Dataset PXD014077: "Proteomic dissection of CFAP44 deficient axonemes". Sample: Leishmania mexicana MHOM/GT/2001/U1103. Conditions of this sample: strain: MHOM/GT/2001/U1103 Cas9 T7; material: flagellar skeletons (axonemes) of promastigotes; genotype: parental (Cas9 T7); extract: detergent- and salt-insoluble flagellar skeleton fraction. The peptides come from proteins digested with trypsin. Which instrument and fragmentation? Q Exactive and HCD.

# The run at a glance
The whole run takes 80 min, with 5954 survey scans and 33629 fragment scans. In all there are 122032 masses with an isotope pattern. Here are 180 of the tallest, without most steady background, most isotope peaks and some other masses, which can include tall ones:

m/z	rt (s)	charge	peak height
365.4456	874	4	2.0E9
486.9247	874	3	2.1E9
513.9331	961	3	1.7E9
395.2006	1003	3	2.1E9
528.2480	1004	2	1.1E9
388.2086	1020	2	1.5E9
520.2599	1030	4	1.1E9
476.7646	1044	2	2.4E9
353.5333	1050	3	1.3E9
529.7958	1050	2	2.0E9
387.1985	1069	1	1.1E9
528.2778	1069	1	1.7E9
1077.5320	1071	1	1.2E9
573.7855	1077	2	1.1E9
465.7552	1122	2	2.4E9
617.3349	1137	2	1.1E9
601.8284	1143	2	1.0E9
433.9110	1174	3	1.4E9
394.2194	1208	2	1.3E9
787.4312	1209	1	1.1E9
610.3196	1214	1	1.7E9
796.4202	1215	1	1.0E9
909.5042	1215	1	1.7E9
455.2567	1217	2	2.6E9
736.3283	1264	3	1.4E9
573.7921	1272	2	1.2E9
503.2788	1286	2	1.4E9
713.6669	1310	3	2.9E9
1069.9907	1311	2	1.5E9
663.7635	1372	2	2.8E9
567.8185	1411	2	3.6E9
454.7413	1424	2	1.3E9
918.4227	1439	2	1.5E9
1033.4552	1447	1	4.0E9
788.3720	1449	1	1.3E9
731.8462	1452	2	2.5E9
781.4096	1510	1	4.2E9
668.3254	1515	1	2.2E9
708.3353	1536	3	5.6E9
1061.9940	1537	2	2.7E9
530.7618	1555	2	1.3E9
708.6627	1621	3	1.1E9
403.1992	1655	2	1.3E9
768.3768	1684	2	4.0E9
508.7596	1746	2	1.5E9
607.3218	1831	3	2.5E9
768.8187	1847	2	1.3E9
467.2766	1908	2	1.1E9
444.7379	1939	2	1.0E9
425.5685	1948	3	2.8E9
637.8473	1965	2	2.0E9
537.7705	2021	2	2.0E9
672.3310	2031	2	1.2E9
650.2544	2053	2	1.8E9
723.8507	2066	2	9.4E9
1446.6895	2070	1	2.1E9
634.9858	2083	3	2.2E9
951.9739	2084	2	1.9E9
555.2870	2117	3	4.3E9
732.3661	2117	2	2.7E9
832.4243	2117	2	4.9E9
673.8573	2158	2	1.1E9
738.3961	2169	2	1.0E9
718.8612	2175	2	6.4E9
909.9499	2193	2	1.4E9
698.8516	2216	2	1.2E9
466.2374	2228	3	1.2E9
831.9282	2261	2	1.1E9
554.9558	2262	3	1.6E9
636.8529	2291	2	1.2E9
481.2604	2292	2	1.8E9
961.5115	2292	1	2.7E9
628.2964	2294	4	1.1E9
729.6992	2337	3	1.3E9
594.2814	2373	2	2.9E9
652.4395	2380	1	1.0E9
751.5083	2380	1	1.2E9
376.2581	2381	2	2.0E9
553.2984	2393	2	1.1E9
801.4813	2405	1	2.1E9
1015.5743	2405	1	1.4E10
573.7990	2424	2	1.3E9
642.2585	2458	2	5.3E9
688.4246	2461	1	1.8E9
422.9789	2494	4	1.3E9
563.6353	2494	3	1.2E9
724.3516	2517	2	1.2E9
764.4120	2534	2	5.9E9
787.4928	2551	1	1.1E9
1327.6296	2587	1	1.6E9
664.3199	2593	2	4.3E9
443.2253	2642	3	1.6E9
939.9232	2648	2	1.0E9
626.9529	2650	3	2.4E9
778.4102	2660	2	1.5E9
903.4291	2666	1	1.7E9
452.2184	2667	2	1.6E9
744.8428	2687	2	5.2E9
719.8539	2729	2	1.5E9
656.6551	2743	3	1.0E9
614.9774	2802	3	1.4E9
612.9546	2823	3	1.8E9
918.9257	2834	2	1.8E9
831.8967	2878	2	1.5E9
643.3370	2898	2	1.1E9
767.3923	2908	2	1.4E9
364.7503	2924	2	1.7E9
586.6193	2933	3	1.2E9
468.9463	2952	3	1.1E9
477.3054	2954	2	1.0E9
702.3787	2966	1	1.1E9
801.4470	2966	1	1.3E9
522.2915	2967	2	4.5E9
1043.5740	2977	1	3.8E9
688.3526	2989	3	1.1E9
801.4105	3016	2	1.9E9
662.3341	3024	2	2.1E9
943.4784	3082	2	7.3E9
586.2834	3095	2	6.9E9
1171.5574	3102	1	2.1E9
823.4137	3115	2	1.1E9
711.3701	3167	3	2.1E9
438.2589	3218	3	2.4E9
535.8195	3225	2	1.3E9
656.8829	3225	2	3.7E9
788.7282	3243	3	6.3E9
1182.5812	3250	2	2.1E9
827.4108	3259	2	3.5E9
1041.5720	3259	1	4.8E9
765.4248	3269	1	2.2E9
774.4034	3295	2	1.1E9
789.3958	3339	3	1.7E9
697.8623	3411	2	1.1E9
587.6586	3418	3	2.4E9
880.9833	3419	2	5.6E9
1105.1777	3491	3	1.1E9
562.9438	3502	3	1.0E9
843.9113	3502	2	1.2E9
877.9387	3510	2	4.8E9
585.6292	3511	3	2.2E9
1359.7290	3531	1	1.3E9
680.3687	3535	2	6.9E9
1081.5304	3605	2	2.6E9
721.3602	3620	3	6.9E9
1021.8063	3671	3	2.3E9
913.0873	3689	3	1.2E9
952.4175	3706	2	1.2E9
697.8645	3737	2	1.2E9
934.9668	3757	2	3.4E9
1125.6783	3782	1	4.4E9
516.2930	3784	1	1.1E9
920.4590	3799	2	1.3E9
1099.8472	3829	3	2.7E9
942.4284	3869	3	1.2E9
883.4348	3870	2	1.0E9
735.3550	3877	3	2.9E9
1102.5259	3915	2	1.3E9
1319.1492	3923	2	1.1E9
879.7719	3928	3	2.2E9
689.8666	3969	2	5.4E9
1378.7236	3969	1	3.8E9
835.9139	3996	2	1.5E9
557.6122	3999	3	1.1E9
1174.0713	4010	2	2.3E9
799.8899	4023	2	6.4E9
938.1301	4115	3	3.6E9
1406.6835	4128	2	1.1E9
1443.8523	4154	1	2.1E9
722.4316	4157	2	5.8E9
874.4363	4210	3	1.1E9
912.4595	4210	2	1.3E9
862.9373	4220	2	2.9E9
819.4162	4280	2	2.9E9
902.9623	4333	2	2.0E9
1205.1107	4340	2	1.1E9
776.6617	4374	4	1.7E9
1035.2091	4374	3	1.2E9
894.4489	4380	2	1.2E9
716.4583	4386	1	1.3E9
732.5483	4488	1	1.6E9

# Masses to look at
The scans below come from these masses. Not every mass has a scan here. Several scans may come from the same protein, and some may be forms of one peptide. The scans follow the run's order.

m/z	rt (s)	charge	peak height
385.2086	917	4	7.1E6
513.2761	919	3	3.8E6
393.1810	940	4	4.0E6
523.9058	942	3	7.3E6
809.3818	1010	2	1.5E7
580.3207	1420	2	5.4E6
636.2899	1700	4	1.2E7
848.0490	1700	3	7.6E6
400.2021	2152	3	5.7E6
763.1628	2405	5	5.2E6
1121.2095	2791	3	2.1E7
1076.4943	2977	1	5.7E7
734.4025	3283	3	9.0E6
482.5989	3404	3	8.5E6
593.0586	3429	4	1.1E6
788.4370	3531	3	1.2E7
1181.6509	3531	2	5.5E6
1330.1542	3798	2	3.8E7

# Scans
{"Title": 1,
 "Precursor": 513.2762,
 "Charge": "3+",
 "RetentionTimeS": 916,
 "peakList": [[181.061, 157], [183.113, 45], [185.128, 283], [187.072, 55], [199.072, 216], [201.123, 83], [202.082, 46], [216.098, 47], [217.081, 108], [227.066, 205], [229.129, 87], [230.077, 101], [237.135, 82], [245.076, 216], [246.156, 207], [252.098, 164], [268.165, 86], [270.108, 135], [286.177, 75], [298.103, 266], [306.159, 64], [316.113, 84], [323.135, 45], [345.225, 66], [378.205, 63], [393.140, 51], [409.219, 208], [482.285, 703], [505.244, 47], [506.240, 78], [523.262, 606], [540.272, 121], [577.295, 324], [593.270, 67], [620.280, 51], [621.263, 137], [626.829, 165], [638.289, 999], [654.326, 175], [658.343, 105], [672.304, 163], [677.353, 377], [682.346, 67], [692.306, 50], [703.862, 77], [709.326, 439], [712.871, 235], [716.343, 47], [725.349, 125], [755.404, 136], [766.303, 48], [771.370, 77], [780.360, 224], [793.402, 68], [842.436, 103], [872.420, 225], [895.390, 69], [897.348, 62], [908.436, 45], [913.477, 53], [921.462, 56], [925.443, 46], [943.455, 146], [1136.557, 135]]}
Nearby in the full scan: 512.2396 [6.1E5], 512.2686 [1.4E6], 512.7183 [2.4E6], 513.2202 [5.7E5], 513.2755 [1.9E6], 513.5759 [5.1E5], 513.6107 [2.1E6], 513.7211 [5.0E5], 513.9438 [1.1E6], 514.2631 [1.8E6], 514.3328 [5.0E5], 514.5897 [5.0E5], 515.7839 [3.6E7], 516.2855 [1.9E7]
Peptide: LATVSQQRGDHVAR
P(correct): 99%
Other contenders: n/a
Source protein: Kinesin (LMXM_25_0250, E9AXA1)
Assigned peaks:
ion	m/z
b2	185.13
y2-NH3	229.13
y2	246.16
b3-H2O	268.17
b3	286.18
y3	345.23
y4	482.29
y10++	577.30
y11++	626.83
y6	654.33
y12++	677.35
y13-H2O++	703.86
y13++	712.87
y7-NH3	793.40
y8-NH3	921.46
y10-NH3	1136.56

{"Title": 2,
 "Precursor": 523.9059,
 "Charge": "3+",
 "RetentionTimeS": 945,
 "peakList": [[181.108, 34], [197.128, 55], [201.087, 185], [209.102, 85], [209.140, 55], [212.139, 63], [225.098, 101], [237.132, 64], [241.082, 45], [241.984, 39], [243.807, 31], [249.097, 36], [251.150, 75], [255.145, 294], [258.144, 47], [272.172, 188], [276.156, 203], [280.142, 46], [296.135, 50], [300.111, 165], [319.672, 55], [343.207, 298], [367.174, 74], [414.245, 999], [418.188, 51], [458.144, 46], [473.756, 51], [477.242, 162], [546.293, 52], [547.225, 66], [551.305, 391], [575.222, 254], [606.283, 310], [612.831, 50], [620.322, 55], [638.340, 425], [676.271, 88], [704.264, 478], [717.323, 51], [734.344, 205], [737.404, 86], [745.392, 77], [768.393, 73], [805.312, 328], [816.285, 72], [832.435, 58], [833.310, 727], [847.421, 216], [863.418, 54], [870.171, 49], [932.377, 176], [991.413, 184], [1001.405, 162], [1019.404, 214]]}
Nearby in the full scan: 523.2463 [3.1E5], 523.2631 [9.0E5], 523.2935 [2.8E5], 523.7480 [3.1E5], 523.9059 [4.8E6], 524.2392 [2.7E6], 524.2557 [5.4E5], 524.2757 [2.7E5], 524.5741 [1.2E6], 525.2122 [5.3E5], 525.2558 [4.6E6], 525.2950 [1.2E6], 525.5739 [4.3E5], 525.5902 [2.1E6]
Peptide: C[Carbamidomethyl]REEEEVSHAAPR
P(correct): 99%
Other contenders: n/a
Source protein: Kinesin (LMXM_25_0250, E9AXA1)
Assigned peaks:
ion	m/z
int(HA-CO)	181.11
int(HA)	209.10
int(SH)	225.10
y2-NH3	255.15
y2	272.17
y5++	276.16
int(HAA)	280.14
int(SHA)	296.14
b2-NH3	300.11
y6++	319.67
y3	343.21
int(SHAA)	367.17
y4	414.25
a3	418.19
a4	547.23
y5	551.31
b4	575.22
y6-H2O	620.32
y6	638.34
a5	676.27
b5	704.26
y7	737.40
a6	805.31
b6-NH3	816.29
b6	833.31
b7	932.38
a8	991.41
b8-H2O	1001.41
b8	1019.40

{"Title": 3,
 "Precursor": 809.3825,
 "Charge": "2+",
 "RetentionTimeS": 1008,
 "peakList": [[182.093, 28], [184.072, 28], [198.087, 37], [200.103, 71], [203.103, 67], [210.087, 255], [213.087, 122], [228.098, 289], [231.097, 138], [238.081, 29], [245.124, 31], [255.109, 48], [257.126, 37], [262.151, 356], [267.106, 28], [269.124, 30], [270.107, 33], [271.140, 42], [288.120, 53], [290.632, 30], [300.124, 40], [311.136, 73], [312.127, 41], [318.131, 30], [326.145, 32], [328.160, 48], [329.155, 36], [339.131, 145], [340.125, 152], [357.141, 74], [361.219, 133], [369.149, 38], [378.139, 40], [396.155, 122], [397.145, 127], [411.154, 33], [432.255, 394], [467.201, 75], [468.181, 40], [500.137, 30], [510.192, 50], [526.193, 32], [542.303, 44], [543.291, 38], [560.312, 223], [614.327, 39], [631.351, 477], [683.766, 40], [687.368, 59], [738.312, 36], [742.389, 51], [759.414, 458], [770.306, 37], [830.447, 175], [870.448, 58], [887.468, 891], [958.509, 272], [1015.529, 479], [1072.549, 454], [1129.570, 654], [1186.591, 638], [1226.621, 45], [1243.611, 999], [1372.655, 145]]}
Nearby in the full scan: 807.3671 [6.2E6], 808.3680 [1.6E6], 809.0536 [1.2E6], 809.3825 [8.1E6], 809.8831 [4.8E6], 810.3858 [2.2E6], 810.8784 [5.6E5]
Peptide: GSTEGGGGGAGAQAQAVSR
P(correct): 99%
Other contenders: n/a
Source protein: Uncharacterized protein (LMXM_06_0800, E9AKV8)
Assigned peaks:
ion	m/z
int(AQ)	200.10
int(TE-CO)	203.10
int(TE-H2O)	213.09
b3-H2O	228.10
int(TE)	231.10
y2-NH3	245.12
int(GAQ)	257.13
y2	262.15
int(TEG-H2O)	270.11
int(AQA)	271.14
int(TEG)	288.12
int(STE)	318.13
int(QAQ)	328.16
b4-H2O	357.14
y3	361.22
y4	432.26
y5-H2O	542.30
y5-NH3	543.29
y5	560.31
y6-NH3	614.33
y6	631.35
y7-NH3	742.39
y7	759.41
b11-H2O	770.31
y8	830.45
y9-NH3	870.45
y9	887.47
y10	958.51
y11	1015.53
y12	1072.55
y13	1129.57
y14	1186.59
y15	1243.61
y16	1372.66

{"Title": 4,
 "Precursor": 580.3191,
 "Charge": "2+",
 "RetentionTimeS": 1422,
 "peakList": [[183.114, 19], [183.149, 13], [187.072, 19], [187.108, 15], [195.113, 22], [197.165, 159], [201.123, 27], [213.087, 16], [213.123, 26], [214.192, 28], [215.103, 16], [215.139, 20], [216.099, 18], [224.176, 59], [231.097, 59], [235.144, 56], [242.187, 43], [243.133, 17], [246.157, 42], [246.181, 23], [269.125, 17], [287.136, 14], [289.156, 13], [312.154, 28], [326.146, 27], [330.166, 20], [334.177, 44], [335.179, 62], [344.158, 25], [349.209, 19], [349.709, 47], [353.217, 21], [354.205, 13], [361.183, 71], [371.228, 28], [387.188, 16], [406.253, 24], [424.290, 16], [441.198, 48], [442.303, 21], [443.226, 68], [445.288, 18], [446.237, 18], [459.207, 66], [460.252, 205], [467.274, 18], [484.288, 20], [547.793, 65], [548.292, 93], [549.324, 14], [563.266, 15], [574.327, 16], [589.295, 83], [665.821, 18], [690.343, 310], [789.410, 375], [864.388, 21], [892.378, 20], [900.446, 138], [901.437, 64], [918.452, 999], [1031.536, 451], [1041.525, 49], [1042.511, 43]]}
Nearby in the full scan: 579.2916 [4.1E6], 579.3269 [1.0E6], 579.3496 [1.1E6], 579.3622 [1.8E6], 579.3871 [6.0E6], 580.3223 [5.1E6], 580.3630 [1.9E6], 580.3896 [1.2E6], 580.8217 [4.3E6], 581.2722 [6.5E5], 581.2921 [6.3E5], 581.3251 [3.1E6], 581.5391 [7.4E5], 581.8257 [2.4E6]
Peptide: KIEVTEVGER
P(correct): 99%
Other contenders: n/a
Source protein: Cofilin-like protein (LMXM_08_29_0510, E9AM28)
Assigned peaks:
ion	m/z
int(VT-H2O)	183.11
int(GE)	187.07
int(VT)	201.12
int(TE-H2O)	213.09
a2	214.19
int(IE-CO)	215.14
b2-H2O	224.18
int(TE)	231.10
b2	242.19
int(IE)	243.13
y2-NH3	287.14
int(EVT-H2O)	312.15
int(EVT)	330.17
y3-NH3	344.16
b3-H2O	353.22
b3-NH3	354.21
y3	361.18
b3	371.23
int(TEVG)	387.19
y4-NH3	443.23
int(EVTE)	459.21
y4	460.25
y5	589.30
y6	690.34
y7	789.41
y8-H2O	900.45
y8	918.45
y9	1031.54

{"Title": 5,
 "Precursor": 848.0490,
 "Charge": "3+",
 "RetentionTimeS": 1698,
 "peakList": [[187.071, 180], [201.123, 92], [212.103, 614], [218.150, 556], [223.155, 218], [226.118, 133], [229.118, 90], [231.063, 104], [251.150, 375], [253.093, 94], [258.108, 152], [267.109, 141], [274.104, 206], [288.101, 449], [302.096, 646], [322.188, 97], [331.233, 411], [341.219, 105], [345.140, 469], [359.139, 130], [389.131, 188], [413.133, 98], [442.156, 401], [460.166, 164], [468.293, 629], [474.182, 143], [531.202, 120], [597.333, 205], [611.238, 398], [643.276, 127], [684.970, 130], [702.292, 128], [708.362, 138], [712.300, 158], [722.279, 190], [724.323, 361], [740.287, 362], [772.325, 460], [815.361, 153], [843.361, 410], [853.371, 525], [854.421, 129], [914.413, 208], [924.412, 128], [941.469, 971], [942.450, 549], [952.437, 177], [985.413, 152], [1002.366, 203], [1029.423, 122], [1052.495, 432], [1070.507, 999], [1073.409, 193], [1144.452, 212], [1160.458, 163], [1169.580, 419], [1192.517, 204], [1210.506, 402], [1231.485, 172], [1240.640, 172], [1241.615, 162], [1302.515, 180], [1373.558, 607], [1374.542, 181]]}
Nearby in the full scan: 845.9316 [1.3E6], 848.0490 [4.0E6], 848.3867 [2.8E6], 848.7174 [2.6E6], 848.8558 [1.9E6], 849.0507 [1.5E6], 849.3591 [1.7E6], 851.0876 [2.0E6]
Peptide: ASADDAEDGRDGAAAVESEQEHIAK
P(correct): 99%
Other contenders: n/a
Source protein: ATP-dependent RNA helicase (LMXM_15_0130, E9AQ10)
Assigned peaks:
ion	m/z
int(AD)	187.07
y2-NH3	201.12
b3-H2O	212.10
y2	218.15
int(HI-CO)	223.16
int(VE)	229.12
int(DD)	231.06
int(HI)	251.15
int(EQ)	258.11
int(EH)	267.11
int(SAD)	274.10
int(ADD)	302.10
int(HIA)	322.19
y3	331.23
b4	345.14
int(SADD)	389.13
b5-H2O	442.16
b5	460.17
y4	468.29
int(ESEQ)	474.18
b6	531.20
y5	597.33
y6-NH3	708.36
y8	941.47
b21-NH3++	1029.42
y9-H2O	1052.50
y9	1070.51
b12	1160.46
y10	1169.58
y23++	1192.52
b13	1231.49
b14	1302.52
b15	1373.56

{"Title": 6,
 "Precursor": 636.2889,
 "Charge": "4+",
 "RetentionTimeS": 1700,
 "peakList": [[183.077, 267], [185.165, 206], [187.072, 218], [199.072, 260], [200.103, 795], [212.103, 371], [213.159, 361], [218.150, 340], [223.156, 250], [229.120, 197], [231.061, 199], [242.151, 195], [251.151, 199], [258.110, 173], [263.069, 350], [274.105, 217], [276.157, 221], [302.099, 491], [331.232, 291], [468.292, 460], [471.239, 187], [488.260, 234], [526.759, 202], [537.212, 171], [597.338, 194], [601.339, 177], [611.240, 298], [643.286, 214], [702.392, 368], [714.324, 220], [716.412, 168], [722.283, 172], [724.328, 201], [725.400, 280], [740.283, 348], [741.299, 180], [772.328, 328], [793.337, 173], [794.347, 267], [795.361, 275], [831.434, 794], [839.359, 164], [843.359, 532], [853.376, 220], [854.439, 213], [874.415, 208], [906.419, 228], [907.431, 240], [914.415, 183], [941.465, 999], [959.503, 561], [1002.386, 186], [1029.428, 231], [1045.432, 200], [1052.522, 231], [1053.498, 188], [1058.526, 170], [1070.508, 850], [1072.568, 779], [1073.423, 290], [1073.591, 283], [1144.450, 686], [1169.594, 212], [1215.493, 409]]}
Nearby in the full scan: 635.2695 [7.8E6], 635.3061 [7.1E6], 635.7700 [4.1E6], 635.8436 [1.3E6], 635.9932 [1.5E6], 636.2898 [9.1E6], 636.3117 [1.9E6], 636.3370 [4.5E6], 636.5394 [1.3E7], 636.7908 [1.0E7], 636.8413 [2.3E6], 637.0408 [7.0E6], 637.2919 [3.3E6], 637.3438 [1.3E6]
The same neutral mass as scan 5, in a different charge state and at about the same time. Shared peaks include that scan's y2, y3, y4, y5, y8, y9 and y10.
Peptide: ASADDAEDGRDGAAAVESEQEHIAK
P(correct): 90%
Other contenders: n/a
Source protein: ATP-dependent RNA helicase (LMXM_15_0130, E9AQ10)
Assigned peaks:
ion	m/z
int(GAA)	200.10
b3-H2O	212.10
y2	218.15
int(AAV)	242.15
int(SAD)	274.11
int(ADD)	302.10
y3	331.23
y4	468.29
y8++	471.24
y9-H2O++	526.76
y5	597.34
y6	725.40
y23+++	795.36
y7	854.44
y8	941.47
b21-NH3++	1029.43
y9-NH3	1053.50
y9	1070.51
y10	1169.59

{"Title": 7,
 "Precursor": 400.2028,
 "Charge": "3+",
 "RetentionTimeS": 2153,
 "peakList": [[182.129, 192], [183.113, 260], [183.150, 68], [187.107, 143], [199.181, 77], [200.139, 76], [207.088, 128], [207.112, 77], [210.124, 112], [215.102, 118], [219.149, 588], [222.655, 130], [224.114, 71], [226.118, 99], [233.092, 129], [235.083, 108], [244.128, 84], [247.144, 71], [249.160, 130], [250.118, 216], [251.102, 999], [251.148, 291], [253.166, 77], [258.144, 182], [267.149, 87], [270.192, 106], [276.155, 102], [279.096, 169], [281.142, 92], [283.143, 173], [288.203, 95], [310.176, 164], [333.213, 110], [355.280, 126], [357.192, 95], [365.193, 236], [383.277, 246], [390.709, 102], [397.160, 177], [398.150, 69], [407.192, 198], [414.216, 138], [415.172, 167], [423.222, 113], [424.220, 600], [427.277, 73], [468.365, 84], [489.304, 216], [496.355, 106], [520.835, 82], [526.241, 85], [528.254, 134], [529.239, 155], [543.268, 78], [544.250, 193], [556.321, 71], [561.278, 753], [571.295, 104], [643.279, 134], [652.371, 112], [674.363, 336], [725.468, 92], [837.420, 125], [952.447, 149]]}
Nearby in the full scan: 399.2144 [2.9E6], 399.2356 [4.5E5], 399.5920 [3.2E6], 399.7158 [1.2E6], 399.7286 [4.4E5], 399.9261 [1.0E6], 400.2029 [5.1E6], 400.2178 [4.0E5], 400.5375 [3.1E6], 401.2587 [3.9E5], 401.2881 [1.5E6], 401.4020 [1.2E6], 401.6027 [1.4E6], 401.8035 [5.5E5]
Peptide: FVDYIHNYK
P(correct): 99%
Other contenders: n/a
Source protein: ATP-dependent RNA helicase (LMXM_15_0130, E9AQ10)
Assigned peaks:
ion	m/z
a2	219.15
b2	247.14
y4++	281.14
y2	310.18
int(IHN)	365.19
y3-NH3	407.19
int(YIH)	414.22
int(HNY)	415.17
y3	424.22
int(YIHN)	528.25
int(DYIH)	529.24
y4-H2O	543.27
y4-NH3	544.25
y4	561.28
y5	674.36
y6	837.42
y7	952.45

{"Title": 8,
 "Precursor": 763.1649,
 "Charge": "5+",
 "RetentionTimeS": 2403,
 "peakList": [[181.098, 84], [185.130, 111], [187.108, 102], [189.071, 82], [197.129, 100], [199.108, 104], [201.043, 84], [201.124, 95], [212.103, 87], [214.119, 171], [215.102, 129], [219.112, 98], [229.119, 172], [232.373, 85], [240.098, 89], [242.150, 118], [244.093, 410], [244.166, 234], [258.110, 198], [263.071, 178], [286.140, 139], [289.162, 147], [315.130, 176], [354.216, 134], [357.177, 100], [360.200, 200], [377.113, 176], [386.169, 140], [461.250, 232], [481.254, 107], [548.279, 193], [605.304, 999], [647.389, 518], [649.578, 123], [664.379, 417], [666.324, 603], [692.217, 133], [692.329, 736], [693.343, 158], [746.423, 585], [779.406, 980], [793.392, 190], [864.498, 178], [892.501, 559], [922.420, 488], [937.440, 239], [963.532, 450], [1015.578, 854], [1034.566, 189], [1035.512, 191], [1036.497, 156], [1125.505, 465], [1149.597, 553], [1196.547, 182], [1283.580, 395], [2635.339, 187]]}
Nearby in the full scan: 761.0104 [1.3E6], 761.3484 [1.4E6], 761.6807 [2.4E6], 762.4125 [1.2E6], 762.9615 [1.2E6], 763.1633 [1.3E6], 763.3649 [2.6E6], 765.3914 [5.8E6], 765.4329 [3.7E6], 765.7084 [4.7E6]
Peptide: no confident match

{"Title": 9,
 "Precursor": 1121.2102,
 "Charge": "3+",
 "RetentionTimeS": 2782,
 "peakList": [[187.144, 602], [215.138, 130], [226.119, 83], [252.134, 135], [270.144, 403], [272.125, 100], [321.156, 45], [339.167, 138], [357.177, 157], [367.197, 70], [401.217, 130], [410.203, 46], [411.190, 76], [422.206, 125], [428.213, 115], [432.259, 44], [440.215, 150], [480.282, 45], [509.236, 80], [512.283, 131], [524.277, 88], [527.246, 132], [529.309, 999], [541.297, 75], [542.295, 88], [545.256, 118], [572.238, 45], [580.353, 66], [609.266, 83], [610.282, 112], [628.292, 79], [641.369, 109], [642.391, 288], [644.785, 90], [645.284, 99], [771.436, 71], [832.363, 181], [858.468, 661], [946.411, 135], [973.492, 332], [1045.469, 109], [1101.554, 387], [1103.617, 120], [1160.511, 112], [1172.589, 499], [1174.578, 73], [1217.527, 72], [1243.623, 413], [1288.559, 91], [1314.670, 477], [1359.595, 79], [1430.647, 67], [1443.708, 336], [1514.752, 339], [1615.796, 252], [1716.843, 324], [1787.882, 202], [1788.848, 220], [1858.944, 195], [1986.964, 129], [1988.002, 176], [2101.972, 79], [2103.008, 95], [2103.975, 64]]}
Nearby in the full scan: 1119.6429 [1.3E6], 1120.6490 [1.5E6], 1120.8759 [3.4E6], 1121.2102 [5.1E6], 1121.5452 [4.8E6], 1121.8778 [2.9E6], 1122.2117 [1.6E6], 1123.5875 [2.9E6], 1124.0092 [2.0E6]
Peptide: TIPATSTSTADNVDGAAATTAEAAAQDSEIPREK isolated at M+1
P(correct): 95%
Other contenders: n/a
Source protein: ATP-dependent RNA helicase (LMXM_15_0130, E9AQ10)
Assigned peaks:
ion	m/z
a2	187.14
b2	215.14
int(PAT-H2O)	252.13
int(PAT)	270.14
int(VDG)	272.13
int(PATS)	357.18
y3	432.26
y4-NH3	512.28
y4	529.31
int(PATSTS)	545.26
y5	642.39
y6	771.44
y7	858.47
y8	973.49
y9	1101.55
y10	1172.59
y11	1243.62
y12	1314.67
y29-NH3++	1430.65
y13	1443.71
y14	1514.75
y15	1615.80
y16	1716.84
y17	1787.88
y18	1858.94
y20	1986.96
y21	2101.97

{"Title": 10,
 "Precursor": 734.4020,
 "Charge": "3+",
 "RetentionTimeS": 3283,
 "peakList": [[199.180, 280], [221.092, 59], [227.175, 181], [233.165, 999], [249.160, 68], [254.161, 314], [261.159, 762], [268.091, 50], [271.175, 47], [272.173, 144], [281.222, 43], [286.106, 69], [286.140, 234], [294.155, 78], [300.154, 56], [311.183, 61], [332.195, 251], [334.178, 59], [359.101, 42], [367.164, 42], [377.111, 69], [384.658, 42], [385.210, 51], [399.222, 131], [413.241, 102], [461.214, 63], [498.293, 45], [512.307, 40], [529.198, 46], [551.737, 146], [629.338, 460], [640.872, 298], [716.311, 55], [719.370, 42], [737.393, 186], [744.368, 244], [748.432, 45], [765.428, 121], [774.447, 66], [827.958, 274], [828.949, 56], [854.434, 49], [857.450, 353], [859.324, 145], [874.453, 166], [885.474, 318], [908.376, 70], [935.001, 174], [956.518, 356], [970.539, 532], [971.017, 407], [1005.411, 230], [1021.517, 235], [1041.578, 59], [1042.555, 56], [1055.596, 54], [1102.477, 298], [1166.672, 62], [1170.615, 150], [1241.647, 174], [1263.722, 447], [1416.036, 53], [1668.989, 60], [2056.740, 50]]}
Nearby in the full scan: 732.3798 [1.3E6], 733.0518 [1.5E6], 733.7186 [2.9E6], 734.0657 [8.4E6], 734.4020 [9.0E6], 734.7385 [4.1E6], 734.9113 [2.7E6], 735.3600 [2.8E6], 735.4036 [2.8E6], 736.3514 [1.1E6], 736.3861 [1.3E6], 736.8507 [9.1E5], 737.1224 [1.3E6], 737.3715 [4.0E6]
Peptide: FLAVDC[Carbamidomethyl]TIPGRPVTANTVLR isolated at M+1
P(correct): 90%
Other contenders: n/a
Source protein: Uncharacterized protein (LMXM_06_0800, E9AKV8)
Assigned peaks:
ion	m/z
a2	233.17
b2	261.16
y2-NH3	271.18
int(AVD)	286.14
int(PGR)	311.18
b3	332.20
int(DC[Carbamidomethyl]T-H2O)	359.10
int(DC[Carbamidomethyl]T)	377.11
int(LAVD)	399.22
y12++	640.87
y7	774.45
y15++	827.96
y16++	885.47
y17++	935.00
y18++	970.54
y11-NH3	1166.67
y12-NH3	1263.72

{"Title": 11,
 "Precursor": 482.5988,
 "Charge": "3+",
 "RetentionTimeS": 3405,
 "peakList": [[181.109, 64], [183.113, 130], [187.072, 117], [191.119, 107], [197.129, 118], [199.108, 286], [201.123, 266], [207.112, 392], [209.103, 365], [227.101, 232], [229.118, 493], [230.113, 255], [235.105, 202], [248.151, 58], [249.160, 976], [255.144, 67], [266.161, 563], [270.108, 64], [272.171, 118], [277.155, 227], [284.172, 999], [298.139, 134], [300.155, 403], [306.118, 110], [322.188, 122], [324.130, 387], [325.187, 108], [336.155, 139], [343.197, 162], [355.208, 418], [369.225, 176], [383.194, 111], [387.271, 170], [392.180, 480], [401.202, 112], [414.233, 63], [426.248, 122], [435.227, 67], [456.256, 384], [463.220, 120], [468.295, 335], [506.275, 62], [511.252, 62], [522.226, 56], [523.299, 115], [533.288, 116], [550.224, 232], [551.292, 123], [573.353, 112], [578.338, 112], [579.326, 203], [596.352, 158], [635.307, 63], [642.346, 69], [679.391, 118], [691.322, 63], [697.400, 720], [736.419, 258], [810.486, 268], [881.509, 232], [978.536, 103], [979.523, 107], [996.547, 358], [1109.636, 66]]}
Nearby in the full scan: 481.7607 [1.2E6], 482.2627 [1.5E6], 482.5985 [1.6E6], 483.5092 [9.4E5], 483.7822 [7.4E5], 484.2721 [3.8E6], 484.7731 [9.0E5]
Peptide: TAYLDALTQLAHK isolated at M+1
P(correct): 99%
Other contenders: n/a
Source protein: Uncharacterized protein (LMXM_06_0800, E9AKV8)
Assigned peaks:
ion	m/z
y2-H2O	266.16
y2	284.17
int(LDA)	300.16
int(LAH)	322.19
int(LTQ-H2O)	325.19
b3	336.16
int(LTQ)	343.20
y3	355.21
int(YLD)	392.18
int(DALT)	401.20
int(ALTQ)	414.23
int(AYLD)	463.22
y4	468.30
y5-NH3	579.33
y5	596.35
b6	635.31
y6-H2O	679.39
y6	697.40
y7	810.49
y8	881.51
y9-H2O	978.54
y9-NH3	979.52
y9	996.55
y10	1109.64

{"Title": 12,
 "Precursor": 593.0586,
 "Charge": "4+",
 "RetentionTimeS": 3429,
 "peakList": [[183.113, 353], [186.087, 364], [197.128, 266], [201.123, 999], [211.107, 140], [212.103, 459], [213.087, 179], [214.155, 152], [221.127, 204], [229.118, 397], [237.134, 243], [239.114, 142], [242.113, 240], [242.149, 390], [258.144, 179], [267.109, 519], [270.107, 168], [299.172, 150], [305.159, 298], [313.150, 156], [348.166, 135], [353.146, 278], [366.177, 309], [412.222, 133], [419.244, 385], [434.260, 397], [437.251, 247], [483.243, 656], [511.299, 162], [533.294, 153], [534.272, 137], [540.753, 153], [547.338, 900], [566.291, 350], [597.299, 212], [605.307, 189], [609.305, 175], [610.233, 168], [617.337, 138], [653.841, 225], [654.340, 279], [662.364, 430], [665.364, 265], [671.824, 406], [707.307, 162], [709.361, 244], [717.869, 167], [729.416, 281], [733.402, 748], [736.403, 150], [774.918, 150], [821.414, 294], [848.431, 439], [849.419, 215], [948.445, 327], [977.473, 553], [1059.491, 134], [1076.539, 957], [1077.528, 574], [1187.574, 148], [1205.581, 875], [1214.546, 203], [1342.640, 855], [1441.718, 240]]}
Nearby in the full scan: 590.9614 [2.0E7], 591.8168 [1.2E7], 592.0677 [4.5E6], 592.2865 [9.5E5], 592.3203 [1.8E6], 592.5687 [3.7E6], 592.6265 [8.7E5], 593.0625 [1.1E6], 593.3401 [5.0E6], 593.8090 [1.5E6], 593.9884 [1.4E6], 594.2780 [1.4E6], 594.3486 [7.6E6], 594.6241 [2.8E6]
Peptide: IGQTGTAVSLVHEVEDADIMRK
P(correct): 99%
Other contenders: n/a
Source protein: ATP-dependent RNA helicase (LMXM_15_0130, E9AQ10)
Assigned peaks:
ion	m/z
int(AVS)	258.14
b3	299.17
int(VHE-H2O)	348.17
int(VHE)	366.18
int(SLVH)	437.25
y4	547.34
y5	662.36
y11++	671.82
y6	733.40
y14++	821.41
y7	848.43
y8	977.47
y9	1076.54
y10-H2O	1187.57
y10	1205.58
y11	1342.64
y12	1441.72

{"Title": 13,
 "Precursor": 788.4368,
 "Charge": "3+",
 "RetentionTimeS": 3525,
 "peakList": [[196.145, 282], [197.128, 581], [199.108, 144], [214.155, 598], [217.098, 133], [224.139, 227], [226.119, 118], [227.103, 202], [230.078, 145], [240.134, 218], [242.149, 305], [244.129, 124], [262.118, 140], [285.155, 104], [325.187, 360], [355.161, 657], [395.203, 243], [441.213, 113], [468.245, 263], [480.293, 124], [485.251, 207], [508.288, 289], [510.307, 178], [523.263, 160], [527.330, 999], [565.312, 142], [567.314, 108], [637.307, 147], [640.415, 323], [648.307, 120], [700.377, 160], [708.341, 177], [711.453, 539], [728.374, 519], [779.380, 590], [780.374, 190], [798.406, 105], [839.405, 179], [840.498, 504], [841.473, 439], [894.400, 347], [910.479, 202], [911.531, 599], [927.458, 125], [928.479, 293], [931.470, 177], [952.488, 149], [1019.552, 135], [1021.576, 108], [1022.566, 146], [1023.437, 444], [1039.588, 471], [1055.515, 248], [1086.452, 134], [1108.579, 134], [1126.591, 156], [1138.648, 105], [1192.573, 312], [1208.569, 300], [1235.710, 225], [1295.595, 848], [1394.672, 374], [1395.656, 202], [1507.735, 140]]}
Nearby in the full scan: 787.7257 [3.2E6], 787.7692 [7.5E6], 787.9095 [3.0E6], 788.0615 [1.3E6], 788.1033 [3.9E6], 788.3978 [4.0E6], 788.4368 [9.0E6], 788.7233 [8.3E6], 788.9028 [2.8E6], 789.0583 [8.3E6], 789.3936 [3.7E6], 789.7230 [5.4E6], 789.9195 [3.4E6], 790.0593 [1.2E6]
Peptide: AVSHLGYISPTPVQAEAIPAALR isolated at M+2
P(correct): 99%
Other contenders: n/a
Source protein: ATP-dependent RNA helicase (LMXM_15_0130, E9AQ10)
Assigned peaks:
ion	m/z
b3-H2O	240.13
int(PVQ)	325.19
b4	395.20
a5	480.29
b5	508.29
y5-NH3	510.31
y5	527.33
b6	565.31
y6	640.42
a7	700.38
y7	711.45
b7	728.37
y8	840.50
b9-H2O	910.48
y9	911.53
y10-H2O	1021.58
y10-NH3	1022.57
y10	1039.59
b11-H2O	1108.58
b11	1126.59
y11	1138.65
y12	1235.71

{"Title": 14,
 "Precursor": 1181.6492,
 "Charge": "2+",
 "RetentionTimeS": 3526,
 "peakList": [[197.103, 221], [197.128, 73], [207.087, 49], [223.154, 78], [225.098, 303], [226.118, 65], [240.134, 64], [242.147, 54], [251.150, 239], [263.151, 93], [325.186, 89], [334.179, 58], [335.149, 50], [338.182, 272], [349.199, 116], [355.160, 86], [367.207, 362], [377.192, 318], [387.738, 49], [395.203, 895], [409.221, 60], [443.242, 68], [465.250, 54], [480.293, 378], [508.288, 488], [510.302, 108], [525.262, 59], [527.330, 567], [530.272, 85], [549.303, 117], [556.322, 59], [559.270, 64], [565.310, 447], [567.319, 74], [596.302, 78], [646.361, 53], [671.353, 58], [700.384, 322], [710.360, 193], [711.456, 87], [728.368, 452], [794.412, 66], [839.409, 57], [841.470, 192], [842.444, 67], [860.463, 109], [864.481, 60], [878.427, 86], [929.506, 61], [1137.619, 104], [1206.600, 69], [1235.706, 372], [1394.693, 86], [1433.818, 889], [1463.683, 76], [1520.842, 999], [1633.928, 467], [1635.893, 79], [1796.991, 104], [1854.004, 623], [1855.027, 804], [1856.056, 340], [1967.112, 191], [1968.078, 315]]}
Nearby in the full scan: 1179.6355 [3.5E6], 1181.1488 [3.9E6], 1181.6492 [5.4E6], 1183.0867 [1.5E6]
Peptide: AVSHLGYISPTPVQAEAIPAALR isolated at M+1
P(correct): 90%
Other contenders: n/a
Source protein: ATP-dependent RNA helicase (LMXM_15_0130, E9AQ10)
Assigned peaks:
ion	m/z
int(SH-CO)	197.10
int(PV)	197.13
int(SH-H2O)	207.09
int(HL-CO)	223.15
int(SH)	225.10
b3-H2O	240.13
int(HL)	251.15
int(PVQ)	325.19
int(LGY)	334.18
int(SHL)	338.18
a4	367.21
b4-H2O	377.19
b4	395.20
a5	480.29
b5	508.29
y5-NH3	510.30
y5	527.33
b6	565.31
int(PVQAEA)	596.30
b7-H2O	710.36
y7	711.46
b7	728.37
y12	1235.71
y14	1433.82
y15	1520.84
y16	1633.93
y17	1796.99
y18	1854.00
y19	1967.11

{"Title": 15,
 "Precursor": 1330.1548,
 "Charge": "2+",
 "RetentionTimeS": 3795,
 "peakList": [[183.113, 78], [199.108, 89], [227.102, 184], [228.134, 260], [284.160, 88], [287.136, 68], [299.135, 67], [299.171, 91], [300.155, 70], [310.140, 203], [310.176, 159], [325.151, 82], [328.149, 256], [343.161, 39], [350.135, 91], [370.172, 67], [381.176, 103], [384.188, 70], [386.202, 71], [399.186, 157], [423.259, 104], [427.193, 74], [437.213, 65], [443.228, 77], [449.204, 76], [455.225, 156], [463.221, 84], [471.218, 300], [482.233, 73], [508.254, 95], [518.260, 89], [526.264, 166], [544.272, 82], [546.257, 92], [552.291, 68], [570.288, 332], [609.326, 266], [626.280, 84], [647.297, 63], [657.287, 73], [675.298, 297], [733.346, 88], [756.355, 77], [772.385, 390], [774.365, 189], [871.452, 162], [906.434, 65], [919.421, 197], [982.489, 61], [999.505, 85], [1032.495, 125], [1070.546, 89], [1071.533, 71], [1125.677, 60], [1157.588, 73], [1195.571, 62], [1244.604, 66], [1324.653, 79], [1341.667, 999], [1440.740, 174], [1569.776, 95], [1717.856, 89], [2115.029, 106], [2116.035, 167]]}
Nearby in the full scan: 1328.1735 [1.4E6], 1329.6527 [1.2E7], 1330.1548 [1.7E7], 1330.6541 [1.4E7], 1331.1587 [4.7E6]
Peptide: not identified

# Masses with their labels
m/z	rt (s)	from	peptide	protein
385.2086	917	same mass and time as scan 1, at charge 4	LATVSQQRGDHVAR	Kinesin (E9AXA1)
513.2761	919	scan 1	LATVSQQRGDHVAR	Kinesin (E9AXA1)
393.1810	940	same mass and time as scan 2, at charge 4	C[Carbamidomethyl]REEEEVSHAAPR	Kinesin (E9AXA1)
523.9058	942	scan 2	C[Carbamidomethyl]REEEEVSHAAPR	Kinesin (E9AXA1)
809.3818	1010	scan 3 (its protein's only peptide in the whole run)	GSTEGGGGGAGAQAQAVSR	Uncharacterized protein (E9AKV8) (rests on one peptide)
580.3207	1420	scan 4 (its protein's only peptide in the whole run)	KIEVTEVGER	Cofilin-like protein (E9AM28) (rests on one peptide)
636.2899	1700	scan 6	ASADDAEDGRDGAAAVESEQEHIAK	ATP-dependent RNA helicase (E9AQ10)
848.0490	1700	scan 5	ASADDAEDGRDGAAAVESEQEHIAK	ATP-dependent RNA helicase (E9AQ10)
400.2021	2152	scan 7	FVDYIHNYK	ATP-dependent RNA helicase (E9AQ10)
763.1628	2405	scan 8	unknown	-
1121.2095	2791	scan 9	TIPATSTSTADNVDGAAATTAEAAAQDSEIPREK isolated at M+1	ATP-dependent RNA helicase (E9AQ10)
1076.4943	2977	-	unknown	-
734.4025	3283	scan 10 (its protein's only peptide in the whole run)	FLAVDC[Carbamidomethyl]TIPGRPVTANTVLR isolated at M+1	Uncharacterized protein (E9AKV8) (rests on one peptide)
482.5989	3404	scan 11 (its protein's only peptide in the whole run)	TAYLDALTQLAHK isolated at M+1	Uncharacterized protein (E9AKV8) (rests on one peptide)
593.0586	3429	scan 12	IGQTGTAVSLVHEVEDADIMRK	ATP-dependent RNA helicase (E9AQ10)
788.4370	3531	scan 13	AVSHLGYISPTPVQAEAIPAALR isolated at M+2	ATP-dependent RNA helicase (E9AQ10)
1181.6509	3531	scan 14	AVSHLGYISPTPVQAEAIPAALR isolated at M+1	ATP-dependent RNA helicase (E9AQ10)
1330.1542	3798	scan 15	unknown	-

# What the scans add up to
- Scans 1 and 2: 2 peptides of Kinesin (LMXM_25_0250, E9AXA1). These scans cover residues 571-584 and 718-730 of its 877 residues.
- Scans 3, 10 and 11: 3 peptides of Uncharacterized protein (LMXM_06_0800, E9AKV8). These scans cover residues 543-561, 1126-1138 and 1297-1316 of its 1553 residues.
- Scans 5, 6, 7, 9, 12, 13 and 14: 5 peptides of ATP-dependent RNA helicase (LMXM_15_0130, E9AQ10). These scans cover residues 14-36, 141-149, 238-271, 283-307 and 416-437 of its 649 residues.